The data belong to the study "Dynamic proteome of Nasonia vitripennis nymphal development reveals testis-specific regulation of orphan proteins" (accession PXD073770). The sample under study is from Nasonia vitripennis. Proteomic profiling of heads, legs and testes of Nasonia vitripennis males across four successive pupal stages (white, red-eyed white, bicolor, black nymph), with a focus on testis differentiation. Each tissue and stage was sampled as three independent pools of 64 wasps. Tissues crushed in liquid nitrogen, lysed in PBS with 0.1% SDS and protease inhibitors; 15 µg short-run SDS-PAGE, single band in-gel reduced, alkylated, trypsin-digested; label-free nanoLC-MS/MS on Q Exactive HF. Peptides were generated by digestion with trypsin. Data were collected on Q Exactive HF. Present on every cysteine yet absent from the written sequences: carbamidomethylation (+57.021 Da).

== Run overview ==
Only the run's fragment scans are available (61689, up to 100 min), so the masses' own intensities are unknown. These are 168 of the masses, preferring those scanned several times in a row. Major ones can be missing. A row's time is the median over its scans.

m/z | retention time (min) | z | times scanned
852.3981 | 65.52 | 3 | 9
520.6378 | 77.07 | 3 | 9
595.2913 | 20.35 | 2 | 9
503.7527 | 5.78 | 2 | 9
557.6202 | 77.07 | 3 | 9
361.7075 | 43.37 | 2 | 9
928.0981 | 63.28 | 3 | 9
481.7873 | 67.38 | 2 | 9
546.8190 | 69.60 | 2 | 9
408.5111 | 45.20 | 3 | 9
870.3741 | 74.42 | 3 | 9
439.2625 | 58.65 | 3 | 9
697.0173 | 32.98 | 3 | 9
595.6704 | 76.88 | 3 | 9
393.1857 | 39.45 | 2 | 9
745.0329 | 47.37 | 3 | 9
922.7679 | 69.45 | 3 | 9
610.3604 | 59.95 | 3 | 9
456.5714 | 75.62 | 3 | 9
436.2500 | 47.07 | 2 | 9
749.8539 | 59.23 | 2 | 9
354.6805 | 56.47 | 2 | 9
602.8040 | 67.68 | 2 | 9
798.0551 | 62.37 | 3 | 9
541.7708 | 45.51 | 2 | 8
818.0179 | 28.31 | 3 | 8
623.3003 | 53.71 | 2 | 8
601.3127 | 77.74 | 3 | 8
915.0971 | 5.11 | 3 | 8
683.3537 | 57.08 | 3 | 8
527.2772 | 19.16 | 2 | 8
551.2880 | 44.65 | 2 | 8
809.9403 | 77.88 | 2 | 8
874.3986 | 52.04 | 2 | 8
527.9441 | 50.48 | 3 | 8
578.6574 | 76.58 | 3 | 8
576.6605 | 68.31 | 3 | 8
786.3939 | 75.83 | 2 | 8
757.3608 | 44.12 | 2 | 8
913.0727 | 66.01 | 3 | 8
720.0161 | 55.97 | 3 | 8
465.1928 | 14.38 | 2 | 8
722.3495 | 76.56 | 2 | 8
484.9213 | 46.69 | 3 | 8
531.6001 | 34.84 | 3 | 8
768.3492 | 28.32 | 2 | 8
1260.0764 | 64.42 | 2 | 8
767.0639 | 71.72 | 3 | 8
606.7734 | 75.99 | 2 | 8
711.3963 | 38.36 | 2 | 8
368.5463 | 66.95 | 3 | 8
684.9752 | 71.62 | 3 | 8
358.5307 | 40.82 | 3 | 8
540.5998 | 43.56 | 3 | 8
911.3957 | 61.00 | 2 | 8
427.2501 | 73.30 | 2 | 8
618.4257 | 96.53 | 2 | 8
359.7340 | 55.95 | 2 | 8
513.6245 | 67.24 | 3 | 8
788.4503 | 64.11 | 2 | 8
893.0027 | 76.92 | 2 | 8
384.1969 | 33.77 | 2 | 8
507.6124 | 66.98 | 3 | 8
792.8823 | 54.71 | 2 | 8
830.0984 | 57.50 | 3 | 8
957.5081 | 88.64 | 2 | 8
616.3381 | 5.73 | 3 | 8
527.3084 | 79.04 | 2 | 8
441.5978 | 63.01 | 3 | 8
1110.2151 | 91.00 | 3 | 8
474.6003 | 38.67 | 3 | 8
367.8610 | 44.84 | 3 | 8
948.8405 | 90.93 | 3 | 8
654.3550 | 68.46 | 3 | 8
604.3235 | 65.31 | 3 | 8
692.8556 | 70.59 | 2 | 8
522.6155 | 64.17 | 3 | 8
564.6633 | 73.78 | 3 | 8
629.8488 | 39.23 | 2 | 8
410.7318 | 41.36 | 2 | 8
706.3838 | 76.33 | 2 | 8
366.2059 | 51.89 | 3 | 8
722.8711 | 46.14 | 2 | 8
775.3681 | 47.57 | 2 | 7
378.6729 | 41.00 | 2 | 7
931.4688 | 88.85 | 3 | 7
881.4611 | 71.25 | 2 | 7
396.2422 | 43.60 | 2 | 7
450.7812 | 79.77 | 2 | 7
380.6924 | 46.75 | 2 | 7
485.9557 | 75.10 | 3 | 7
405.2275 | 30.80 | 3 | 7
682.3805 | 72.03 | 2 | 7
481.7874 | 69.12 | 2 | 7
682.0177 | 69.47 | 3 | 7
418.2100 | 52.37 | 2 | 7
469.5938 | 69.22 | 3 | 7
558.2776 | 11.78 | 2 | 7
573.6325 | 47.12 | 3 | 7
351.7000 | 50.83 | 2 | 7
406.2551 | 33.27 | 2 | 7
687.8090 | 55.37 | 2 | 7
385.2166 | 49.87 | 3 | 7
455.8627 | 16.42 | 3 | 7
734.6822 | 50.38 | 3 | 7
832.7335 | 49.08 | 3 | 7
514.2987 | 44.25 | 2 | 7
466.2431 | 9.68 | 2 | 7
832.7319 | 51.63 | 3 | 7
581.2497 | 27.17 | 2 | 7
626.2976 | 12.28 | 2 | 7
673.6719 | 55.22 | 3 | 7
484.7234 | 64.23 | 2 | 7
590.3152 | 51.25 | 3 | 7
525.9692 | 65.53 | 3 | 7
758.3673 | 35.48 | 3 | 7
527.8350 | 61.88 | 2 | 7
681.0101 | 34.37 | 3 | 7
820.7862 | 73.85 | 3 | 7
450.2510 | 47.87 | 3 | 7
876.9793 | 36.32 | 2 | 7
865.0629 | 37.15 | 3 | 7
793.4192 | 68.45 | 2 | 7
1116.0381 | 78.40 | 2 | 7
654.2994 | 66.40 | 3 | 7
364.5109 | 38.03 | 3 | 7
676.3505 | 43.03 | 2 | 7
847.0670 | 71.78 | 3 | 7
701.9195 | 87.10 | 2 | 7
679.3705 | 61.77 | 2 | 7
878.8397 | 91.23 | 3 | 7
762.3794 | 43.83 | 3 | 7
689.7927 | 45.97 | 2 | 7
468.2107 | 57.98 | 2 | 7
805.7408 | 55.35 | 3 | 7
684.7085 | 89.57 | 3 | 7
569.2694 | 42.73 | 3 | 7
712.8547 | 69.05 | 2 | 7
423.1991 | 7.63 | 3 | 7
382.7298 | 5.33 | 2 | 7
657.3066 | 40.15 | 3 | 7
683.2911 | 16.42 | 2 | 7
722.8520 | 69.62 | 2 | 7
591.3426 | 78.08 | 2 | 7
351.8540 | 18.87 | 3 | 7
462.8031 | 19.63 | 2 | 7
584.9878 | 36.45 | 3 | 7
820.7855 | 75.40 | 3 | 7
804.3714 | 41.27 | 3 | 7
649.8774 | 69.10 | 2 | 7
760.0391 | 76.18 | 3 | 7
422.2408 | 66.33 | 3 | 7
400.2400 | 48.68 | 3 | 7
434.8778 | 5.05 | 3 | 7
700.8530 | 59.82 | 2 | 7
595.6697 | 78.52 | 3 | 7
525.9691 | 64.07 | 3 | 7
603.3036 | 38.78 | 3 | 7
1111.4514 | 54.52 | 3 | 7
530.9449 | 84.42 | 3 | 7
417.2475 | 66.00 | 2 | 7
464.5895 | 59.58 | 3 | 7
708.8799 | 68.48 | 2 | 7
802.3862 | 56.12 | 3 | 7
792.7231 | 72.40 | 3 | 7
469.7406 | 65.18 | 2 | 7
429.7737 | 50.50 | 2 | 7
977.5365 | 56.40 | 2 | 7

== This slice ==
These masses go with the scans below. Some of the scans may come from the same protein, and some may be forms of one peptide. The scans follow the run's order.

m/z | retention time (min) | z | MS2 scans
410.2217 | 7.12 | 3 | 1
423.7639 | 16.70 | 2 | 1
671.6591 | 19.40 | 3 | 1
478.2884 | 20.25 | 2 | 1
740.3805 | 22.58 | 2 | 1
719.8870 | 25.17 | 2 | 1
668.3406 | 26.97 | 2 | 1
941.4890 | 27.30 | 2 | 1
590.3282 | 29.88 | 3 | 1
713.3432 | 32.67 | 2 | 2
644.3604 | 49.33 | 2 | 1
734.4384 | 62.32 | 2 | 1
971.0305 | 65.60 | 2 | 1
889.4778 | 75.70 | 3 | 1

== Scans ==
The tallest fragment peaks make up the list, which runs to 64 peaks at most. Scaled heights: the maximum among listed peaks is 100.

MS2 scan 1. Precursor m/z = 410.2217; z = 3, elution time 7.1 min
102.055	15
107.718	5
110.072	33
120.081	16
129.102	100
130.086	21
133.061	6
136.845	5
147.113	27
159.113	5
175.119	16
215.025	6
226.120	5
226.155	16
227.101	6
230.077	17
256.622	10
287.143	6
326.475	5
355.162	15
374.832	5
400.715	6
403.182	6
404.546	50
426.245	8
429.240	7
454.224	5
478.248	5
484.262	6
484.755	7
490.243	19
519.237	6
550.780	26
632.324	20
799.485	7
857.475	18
What each peak is: 102.055 is immonium E | 129.102 is y1-H2O | 130.086 is y1-NH3 | 147.113 is y1 | 226.120 is b2-H2O | 227.101 is b2-NH3 | 355.162 is b3-NH3 | 404.546 is precursor-NH3³⁺ | 429.240 is y7²⁺ | 484.262 is y8-H2O²⁺ | 484.755 is y8-NH3²⁺ | 519.237 is y4 | 550.780 is y9²⁺ | 632.324 is y5 | 857.475 is y7
Top hit: KDQPKLENEK
Confidence in the match: 0.99
Not ruled out: none in contention
Protein: SHSP domain-containing protein (100120971, A0A7M7GD14)

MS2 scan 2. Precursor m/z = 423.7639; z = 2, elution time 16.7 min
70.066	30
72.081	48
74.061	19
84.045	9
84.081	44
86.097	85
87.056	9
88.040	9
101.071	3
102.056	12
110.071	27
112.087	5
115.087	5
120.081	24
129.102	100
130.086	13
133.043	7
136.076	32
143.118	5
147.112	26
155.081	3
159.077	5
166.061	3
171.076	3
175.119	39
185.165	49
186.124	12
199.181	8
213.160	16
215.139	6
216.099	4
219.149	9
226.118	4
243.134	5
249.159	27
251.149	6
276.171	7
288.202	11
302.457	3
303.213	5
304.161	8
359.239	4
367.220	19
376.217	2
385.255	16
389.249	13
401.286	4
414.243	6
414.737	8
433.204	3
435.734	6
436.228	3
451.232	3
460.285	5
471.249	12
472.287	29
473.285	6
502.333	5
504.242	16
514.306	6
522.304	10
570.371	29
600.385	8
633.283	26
What each peak is: 70.066 is immonium P | 72.081 is immonium V | 74.061 is immonium T | 84.081 is immonium K-NH3 | 112.087 is immonium R-NH3 | 120.081 is immonium F | 175.119 is y1 | 219.149 is a2 | 276.171 is y2 | 472.287 is b4 | 600.385 is y5
Top hit: VFKPVTR
Confidence in the match: 0.40
Not ruled out: ITTRVTR [0.10]; none of these [0.50]
The fragments do not clearly separate these candidates.
Protein: Nucleosome-remodeling factor subunit NURF301 (A0A7M7TAX7), if the peptide is right

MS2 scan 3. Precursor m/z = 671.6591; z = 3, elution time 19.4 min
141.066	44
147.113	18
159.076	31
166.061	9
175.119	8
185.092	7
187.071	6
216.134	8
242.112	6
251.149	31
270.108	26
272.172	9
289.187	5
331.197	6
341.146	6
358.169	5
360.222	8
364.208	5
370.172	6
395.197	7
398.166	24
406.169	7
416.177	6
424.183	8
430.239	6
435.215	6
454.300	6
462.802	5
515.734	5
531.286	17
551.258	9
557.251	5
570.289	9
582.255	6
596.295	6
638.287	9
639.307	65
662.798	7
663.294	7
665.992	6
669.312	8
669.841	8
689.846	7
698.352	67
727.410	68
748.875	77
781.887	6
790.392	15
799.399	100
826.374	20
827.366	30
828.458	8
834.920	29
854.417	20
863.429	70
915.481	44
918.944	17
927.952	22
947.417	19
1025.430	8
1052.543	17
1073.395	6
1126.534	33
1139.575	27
What each peak is: 141.066 is b2-H2O | 159.076 is b2 | 175.119 is y1 | 187.071 is internal EG | 270.108 is b3-H2O | 272.172 is y2 | 358.169 is internal TGAQ | 364.208 is y7²⁺ | 398.166 is b5-H2O | 416.177 is b5 | 430.239 is y4 | 531.286 is y5 | 570.289 is y11²⁺ | 669.841 is y13²⁺ | 689.846 is y14-NH3²⁺ | 698.352 is y14²⁺ | 727.410 is y7 | 748.875 is y15²⁺ | 790.392 is y16-H2O²⁺ | 799.399 is y16²⁺ | 827.366 is b18-NH3²⁺ | 828.458 is y8 | 834.920 is y17²⁺ | 854.417 is y18-H2O²⁺ | 863.429 is y18²⁺ | 915.481 is y9 | 918.944 is y19-H2O²⁺ | 927.952 is y19²⁺ | 1052.543 is y10 | 1139.575 is y11
Top hit: GTEGATTGAQSHSTPVTSAPR
Confidence in the match: 0.99
Not ruled out: none in contention
Protein: Nucleosome-remodeling factor subunit NURF301 (A0A7M7TAX7)

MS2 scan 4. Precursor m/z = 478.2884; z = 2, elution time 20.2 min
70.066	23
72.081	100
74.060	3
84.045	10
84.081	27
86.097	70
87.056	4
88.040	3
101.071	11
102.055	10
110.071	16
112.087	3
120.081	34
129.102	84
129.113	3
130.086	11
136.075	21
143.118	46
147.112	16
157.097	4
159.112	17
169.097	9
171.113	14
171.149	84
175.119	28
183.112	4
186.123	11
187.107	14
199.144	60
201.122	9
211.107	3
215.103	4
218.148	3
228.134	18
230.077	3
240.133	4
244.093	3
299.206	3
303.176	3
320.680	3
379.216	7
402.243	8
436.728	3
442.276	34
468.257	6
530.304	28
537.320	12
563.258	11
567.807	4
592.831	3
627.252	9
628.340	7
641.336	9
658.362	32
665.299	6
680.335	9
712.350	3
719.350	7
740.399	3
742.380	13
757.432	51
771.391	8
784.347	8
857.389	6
What each peak is: 72.081 is immonium V | 84.045 is immonium Q-NH3 | 101.071 is immonium Q | 112.087 is immonium R-NH3 | 129.113 is immonium R | 171.149 is a2 | 175.119 is y1 | 199.144 is b2 | 303.176 is y2 | 379.216 is y6²⁺ | 402.243 is y3 | 530.304 is y4 | 641.336 is y5-NH3 | 658.362 is y5 | 740.399 is y6-NH3 | 757.432 is y6
Top hit: VVVQQVQR
Confidence in the match: 0.99
Not ruled out: none in contention
Protein: Nucleosome-remodeling factor subunit NURF301 (A0A7M7TAX7)

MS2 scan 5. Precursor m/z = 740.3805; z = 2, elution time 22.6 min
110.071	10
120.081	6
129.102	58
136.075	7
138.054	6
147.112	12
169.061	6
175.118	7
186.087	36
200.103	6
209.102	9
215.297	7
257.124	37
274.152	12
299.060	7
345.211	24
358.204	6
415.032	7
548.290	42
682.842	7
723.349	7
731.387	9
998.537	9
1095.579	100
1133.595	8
What each peak is: 129.102 is y1-H2O | 147.112 is y1 | 169.061 is b2-NH3 | 186.087 is b2 | 200.103 is internal AQ | 257.124 is b3 | 358.204 is y3 | 548.290 is y10²⁺ | 998.537 is y9 | 1095.579 is y10
Top hit: ANAQPPQQISSPNK
Confidence in the match: 0.90
Not ruled out: none in contention
Protein: Nucleosome-remodeling factor subunit NURF301 (A0A7M7TAX7)

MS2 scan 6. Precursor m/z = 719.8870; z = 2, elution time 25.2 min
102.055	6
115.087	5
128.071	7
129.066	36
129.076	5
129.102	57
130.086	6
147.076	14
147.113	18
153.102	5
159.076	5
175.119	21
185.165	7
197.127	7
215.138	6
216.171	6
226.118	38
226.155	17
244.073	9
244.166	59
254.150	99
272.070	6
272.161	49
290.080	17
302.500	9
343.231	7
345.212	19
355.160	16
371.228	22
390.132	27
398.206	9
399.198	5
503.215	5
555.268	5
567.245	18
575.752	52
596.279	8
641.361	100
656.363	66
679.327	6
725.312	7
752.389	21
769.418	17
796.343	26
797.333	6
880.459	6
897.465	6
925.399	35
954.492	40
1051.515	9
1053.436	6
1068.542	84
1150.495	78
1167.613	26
What each peak is: 129.102 is y1-H2O | 130.086 is y1-NH3 | 147.113 is y1 | 159.076 is b2 | 226.118 is internal QP | 226.155 is y2-H2O | 244.166 is y2 | 254.150 is b3-H2O | 272.161 is b3 | 343.231 is a4 | 345.212 is y3 | 371.228 is b4 | 398.206 is internal PAQT | 399.198 is internal VNGQ | 641.361 is y6 | 752.389 is y7-NH3 | 769.418 is y7 | 880.459 is y8-NH3 | 954.492 is y9 | 1051.515 is y10-NH3 | 1068.542 is y10 | 1167.613 is y11
Top hit: ASIVNGQQPAQTPK
Confidence in the match: 0.99
Not ruled out: none in contention
Protein: Nucleosome-remodeling factor subunit NURF301 (A0A7M7TAX7)

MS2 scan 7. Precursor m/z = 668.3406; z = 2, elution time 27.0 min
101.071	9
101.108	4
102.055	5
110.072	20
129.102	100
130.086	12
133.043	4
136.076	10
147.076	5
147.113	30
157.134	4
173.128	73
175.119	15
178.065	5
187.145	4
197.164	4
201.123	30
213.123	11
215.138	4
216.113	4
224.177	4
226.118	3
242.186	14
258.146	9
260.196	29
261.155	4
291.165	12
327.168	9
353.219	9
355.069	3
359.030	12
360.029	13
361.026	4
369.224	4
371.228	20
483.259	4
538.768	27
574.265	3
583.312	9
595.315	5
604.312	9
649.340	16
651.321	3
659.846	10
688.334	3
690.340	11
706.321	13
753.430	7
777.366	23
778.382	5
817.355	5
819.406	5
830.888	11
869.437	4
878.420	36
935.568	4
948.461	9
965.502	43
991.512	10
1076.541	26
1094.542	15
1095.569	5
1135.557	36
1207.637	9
What each peak is: 101.071 is immonium Q | 101.108 is immonium K | 129.102 is y1-H2O | 130.086 is y1-NH3 | 147.113 is y1 | 173.128 is a2 | 201.123 is b2 | 258.146 is b3 | 291.165 is y3 | 327.168 is b4-H2O | 690.340 is y7 | 777.366 is y8 | 878.420 is y9 | 991.512 is y10 | 1135.557 is y12
Top hit: TVGSITSGDQVSGK
Confidence in the match: 0.99
Not ruled out: none in contention
Protein: Nucleosome-remodeling factor subunit NURF301 (A0A7M7TAX7)
Further peaks fit a co-eluting peptide: KLEPDQHLDIK (2+, m/z 668.37): 242.186 is b2 | 260.196 is y2 | 371.228 is b3 | 965.502 is y8 | 1076.541 is b9 | 1094.542 is y9 | 1207.637 is y10

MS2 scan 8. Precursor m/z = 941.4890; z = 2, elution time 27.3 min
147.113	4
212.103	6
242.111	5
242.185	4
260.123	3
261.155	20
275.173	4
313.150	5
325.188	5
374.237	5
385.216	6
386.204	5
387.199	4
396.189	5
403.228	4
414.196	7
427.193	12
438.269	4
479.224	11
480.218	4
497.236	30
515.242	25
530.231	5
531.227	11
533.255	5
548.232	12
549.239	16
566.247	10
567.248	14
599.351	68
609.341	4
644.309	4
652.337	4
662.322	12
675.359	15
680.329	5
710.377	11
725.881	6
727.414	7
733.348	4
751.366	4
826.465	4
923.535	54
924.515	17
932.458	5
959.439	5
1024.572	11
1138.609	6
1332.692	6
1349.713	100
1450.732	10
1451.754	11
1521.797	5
What each peak is: 147.113 is y1 | 212.103 is internal PN | 242.111 is b3-H2O | 260.123 is b3 | 275.173 is y2 | 313.150 is internal TPN | 325.188 is internal PVQ | 385.216 is y3-H2O | 386.204 is y3-NH3 | 403.228 is y3 | 414.196 is b5-H2O | 427.193 is internal TPNN | 515.242 is b6-H2O | 533.255 is b6 | 599.351 is y5 | 675.359 is y12²⁺ | 710.377 is y6-NH3 | 725.881 is y13²⁺ | 727.414 is y6 | 826.465 is y7 | 923.535 is y8 | 959.439 is b10 | 1024.572 is y9 | 1138.609 is y10 | 1332.692 is y12-NH3 | 1349.713 is y12 | 1521.797 is y14
Top hit: TTGTATPNNTPVQPVQQK
Confidence in the match: 0.99
Not ruled out: none in contention
Protein: Nucleosome-remodeling factor subunit NURF301 (A0A7M7TAX7)

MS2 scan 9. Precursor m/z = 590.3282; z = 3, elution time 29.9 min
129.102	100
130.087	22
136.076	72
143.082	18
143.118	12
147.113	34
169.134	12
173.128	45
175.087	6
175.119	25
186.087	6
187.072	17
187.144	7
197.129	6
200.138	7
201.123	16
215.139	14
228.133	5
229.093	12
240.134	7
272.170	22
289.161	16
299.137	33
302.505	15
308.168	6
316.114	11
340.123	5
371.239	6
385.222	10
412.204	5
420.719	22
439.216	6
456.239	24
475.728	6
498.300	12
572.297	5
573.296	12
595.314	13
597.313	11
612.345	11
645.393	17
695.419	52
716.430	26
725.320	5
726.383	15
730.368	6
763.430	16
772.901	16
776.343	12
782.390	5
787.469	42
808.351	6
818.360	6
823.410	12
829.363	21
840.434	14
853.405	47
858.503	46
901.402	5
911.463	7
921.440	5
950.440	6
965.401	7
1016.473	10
What each peak is: 129.102 is y1-H2O | 130.087 is y1-NH3 | 147.113 is y1 | 200.138 is b2 | 385.222 is b4 | 412.204 is b8-NH3²⁺ | 420.719 is b8²⁺ | 456.239 is b9²⁺ | 498.300 is b5 | 595.314 is b6-NH3 | 612.345 is b6 | 645.393 is y6 | 716.430 is y7 | 726.383 is b7 | 787.469 is y8 | 823.410 is b8-NH3 | 840.434 is b8 | 858.503 is y9 | 911.463 is b9
Top hit: KANALNNNAAAANTALVK
Confidence in the match: 0.99
Not ruled out: none in contention
Protein: Nucleosome-remodeling factor subunit NURF301 (A0A7M7TAX7)

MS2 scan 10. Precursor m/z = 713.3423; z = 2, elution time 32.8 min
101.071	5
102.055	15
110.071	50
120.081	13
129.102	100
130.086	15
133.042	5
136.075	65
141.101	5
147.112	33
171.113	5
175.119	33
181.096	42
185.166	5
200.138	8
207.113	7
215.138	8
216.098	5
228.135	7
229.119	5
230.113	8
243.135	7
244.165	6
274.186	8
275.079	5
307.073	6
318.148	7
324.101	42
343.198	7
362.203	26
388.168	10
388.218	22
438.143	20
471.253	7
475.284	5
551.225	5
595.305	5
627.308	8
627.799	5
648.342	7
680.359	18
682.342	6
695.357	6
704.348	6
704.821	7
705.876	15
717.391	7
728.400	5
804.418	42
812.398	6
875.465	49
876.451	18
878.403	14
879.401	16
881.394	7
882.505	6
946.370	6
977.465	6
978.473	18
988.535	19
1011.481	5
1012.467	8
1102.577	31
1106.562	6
What each peak is: 101.071 is immonium Q | 129.102 is y1-H2O | 130.086 is y1-NH3 | 133.042 is immonium C(cam) | 136.075 is immonium Y | 147.112 is y1 | 324.101 is b2 | 362.203 is y3 | 438.143 is b3 | 475.284 is y4 | 551.225 is b4 | 704.348 is precursor-H2O²⁺ | 704.821 is precursor-NH3²⁺ | 717.391 is y6 | 804.418 is y7 | 875.465 is y8 | 988.535 is y9 | 1102.577 is y10
Top hit: YCNLASQNITNK
Confidence in the match: 0.99
Not ruled out: none in contention
Protein: Nucleosome-remodeling factor subunit NURF301 (A0A7M7TAX7)

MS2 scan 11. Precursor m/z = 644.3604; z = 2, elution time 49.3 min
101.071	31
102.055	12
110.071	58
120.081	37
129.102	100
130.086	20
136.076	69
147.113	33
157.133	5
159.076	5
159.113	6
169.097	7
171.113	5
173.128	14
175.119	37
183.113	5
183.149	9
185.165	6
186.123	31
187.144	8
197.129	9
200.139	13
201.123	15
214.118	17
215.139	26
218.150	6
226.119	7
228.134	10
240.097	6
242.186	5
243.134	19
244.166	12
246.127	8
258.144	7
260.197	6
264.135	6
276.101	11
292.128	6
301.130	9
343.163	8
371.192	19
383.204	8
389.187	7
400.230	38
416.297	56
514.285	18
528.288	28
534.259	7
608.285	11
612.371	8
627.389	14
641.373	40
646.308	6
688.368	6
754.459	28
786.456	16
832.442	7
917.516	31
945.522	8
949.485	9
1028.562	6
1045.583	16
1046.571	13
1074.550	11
What each peak is: 101.071 is immonium Q | 102.055 is immonium E | 136.076 is immonium Y | 175.119 is y1 | 215.139 is a2 | 243.134 is b2 | 371.192 is b3 | 383.204 is y3-NH3 | 400.230 is y3 | 528.288 is y4 | 534.259 is b4 | 641.373 is y5 | 754.459 is y6 | 917.516 is y7 | 1028.562 is y8-NH3 | 1045.583 is y8
Top hit: LEQYLIQPQR
Confidence in the match: 0.90
Not ruled out: none in contention
Protein: SHSP domain-containing protein (100120971, A0A7M7GD14)

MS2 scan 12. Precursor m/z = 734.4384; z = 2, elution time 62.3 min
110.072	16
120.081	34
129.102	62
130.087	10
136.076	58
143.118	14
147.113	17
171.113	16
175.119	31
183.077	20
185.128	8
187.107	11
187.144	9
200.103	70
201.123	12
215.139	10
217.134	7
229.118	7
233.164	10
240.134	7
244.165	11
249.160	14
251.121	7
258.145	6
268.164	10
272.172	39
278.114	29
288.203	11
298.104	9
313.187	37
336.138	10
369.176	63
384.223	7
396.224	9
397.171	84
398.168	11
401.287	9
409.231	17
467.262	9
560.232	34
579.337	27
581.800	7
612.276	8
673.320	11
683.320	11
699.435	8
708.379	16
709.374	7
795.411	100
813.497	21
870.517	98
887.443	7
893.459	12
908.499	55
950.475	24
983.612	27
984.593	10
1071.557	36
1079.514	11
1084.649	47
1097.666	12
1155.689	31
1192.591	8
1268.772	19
What each peak is: 175.119 is y1 | 183.077 is b2-NH3 | 200.103 is b2 | 288.203 is y2 | 313.187 is b3 | 384.223 is b4 | 401.287 is y3 | 467.262 is b5-H2O | 813.497 is y7 | 870.517 is y8 | 1084.649 is y10 | 1155.689 is y11 | 1268.772 is y12
Top hit: AQLATIGGQQVLLR
Confidence in the match: 0.99
Not ruled out: none in contention
Protein: Nucleosome-remodeling factor subunit NURF301 (A0A7M7TAX7)
Further peaks fit a co-eluting peptide: YNLEGPIAGNYMK (2+, m/z 735.36): 147.113 is y1 | 278.114 is b2 | 683.320 is y6 | 893.459 is y8 | 950.475 is y9 | 1079.514 is y10

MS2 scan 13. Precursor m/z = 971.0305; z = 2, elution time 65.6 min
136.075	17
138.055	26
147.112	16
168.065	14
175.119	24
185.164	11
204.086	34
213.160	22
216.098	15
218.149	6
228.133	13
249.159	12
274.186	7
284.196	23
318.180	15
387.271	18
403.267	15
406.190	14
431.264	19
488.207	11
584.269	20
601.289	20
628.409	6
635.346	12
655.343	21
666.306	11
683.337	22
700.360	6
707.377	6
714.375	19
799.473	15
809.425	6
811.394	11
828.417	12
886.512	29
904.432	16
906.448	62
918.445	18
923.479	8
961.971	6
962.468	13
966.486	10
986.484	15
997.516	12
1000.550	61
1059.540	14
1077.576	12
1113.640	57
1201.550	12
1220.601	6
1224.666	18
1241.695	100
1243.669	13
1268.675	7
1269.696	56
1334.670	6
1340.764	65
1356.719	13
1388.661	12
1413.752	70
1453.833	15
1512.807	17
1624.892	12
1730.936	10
What each peak is: 175.119 is y1 | 185.164 is internal LV-CO | 213.160 is internal LV | 216.098 is b2 | 228.133 is internal NL | 274.186 is y2 | 284.196 is internal GII | 387.271 is y3 | 488.207 is b5 | 584.269 is b6-NH3 | 601.289 is b6 | 628.409 is y6 | 683.337 is b7-NH3 | 700.360 is b7 | 799.473 is y8 | 811.394 is b8-NH3 | 828.417 is b8 | 886.512 is y9 | 923.479 is b9-H2O | 1000.550 is y10 | 1113.640 is y11 | 1224.666 is y12-NH3 | 1241.695 is y12 | 1340.764 is y13 | 1453.833 is y14 | 1624.892 is y16
Top hit: NTTGNLVQLNSGNAGIIVR
Confidence in the match: 0.99
Not ruled out: none in contention
Protein: Nucleosome-remodeling factor subunit NURF301 (A0A7M7TAX7)

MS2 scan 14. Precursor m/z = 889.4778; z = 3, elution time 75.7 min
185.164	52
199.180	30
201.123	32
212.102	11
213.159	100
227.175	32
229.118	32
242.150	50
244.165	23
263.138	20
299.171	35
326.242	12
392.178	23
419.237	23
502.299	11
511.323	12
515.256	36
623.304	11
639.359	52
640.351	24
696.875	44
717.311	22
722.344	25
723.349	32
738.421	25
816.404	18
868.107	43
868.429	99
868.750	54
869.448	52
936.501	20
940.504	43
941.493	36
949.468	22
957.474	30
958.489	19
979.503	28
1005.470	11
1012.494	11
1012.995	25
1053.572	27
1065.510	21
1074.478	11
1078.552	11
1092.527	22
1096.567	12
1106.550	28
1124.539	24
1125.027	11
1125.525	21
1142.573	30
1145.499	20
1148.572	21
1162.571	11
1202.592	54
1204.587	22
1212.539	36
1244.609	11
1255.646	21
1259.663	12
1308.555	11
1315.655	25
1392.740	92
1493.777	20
What each peak is: 185.164 is a2 | 213.159 is b2 | 299.171 is internal LQG | 326.242 is b3 | 502.299 is y4 | 511.323 is b5 | 639.359 is y5 | 696.875 is y12²⁺ | 738.421 is y6 | 869.448 is y15-H2O²⁺ | 940.504 is y8 | 957.474 is y17²⁺ | 1012.494 is y18-H2O²⁺ | 1012.995 is y18-NH3²⁺ | 1053.572 is y9 | 1106.550 is y20²⁺ | 1255.646 is b12-H2O | 1392.740 is y12 | 1493.777 is y13
Top hit: IVLQGLQGTDFTPNQLAMVHQQVK as its M+1 isotope
Confidence in the match: 0.99
Not ruled out: none in contention
Protein: Nucleosome-remodeling factor subunit NURF301 (A0A7M7TAX7)

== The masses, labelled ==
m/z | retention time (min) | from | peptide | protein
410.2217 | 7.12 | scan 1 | KDQPKLENEK | SHSP domain-containing protein (A0A7M7GD14)
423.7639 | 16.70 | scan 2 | VFKPVTR (only a guess) | Nucleosome-remodeling factor subunit NURF301 (A0A7M7TAX7), if the peptide is right
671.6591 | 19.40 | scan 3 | GTEGATTGAQSHSTPVTSAPR | Nucleosome-remodeling factor subunit NURF301 (A0A7M7TAX7)
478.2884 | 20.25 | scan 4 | VVVQQVQR | Nucleosome-remodeling factor subunit NURF301 (A0A7M7TAX7)
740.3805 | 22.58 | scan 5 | ANAQPPQQISSPNK | Nucleosome-remodeling factor subunit NURF301 (A0A7M7TAX7)
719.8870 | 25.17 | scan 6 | ASIVNGQQPAQTPK | Nucleosome-remodeling factor subunit NURF301 (A0A7M7TAX7)
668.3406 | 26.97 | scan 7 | TVGSITSGDQVSGK | Nucleosome-remodeling factor subunit NURF301 (A0A7M7TAX7)
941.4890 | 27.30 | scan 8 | TTGTATPNNTPVQPVQQK | Nucleosome-remodeling factor subunit NURF301 (A0A7M7TAX7)
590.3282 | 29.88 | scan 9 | KANALNNNAAAANTALVK | Nucleosome-remodeling factor subunit NURF301 (A0A7M7TAX7)
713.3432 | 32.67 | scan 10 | YCNLASQNITNK | Nucleosome-remodeling factor subunit NURF301 (A0A7M7TAX7)
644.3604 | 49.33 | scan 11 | LEQYLIQPQR | SHSP domain-containing protein (A0A7M7GD14)
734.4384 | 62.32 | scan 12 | AQLATIGGQQVLLR | Nucleosome-remodeling factor subunit NURF301 (A0A7M7TAX7)
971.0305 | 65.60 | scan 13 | NTTGNLVQLNSGNAGIIVR | Nucleosome-remodeling factor subunit NURF301 (A0A7M7TAX7)
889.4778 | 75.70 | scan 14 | IVLQGLQGTDFTPNQLAMVHQQVK as its M+1 isotope | Nucleosome-remodeling factor subunit NURF301 (A0A7M7TAX7)

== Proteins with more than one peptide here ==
- Scans 1 and 11: 2 peptides of SHSP domain-containing protein (100120971, A0A7M7GD14). These scans cover residues 41-50 and 158-167 of its 191 residues.
- Scans 3, 4, 5, 6, 7, 8, 9, 10, 12, 13 and 14: 11 peptides of Nucleosome-remodeling factor subunit NURF301 (A0A7M7TAX7). These scans cover residues 1173-1184, 1217-1234, 1638-1651, 1785-1802, 1984-2016, 2126-2149, 2253-2260, 2271-2284, 2337-2357 and 2508-2521 of its 2777 residues. Scan 2 may belong here too.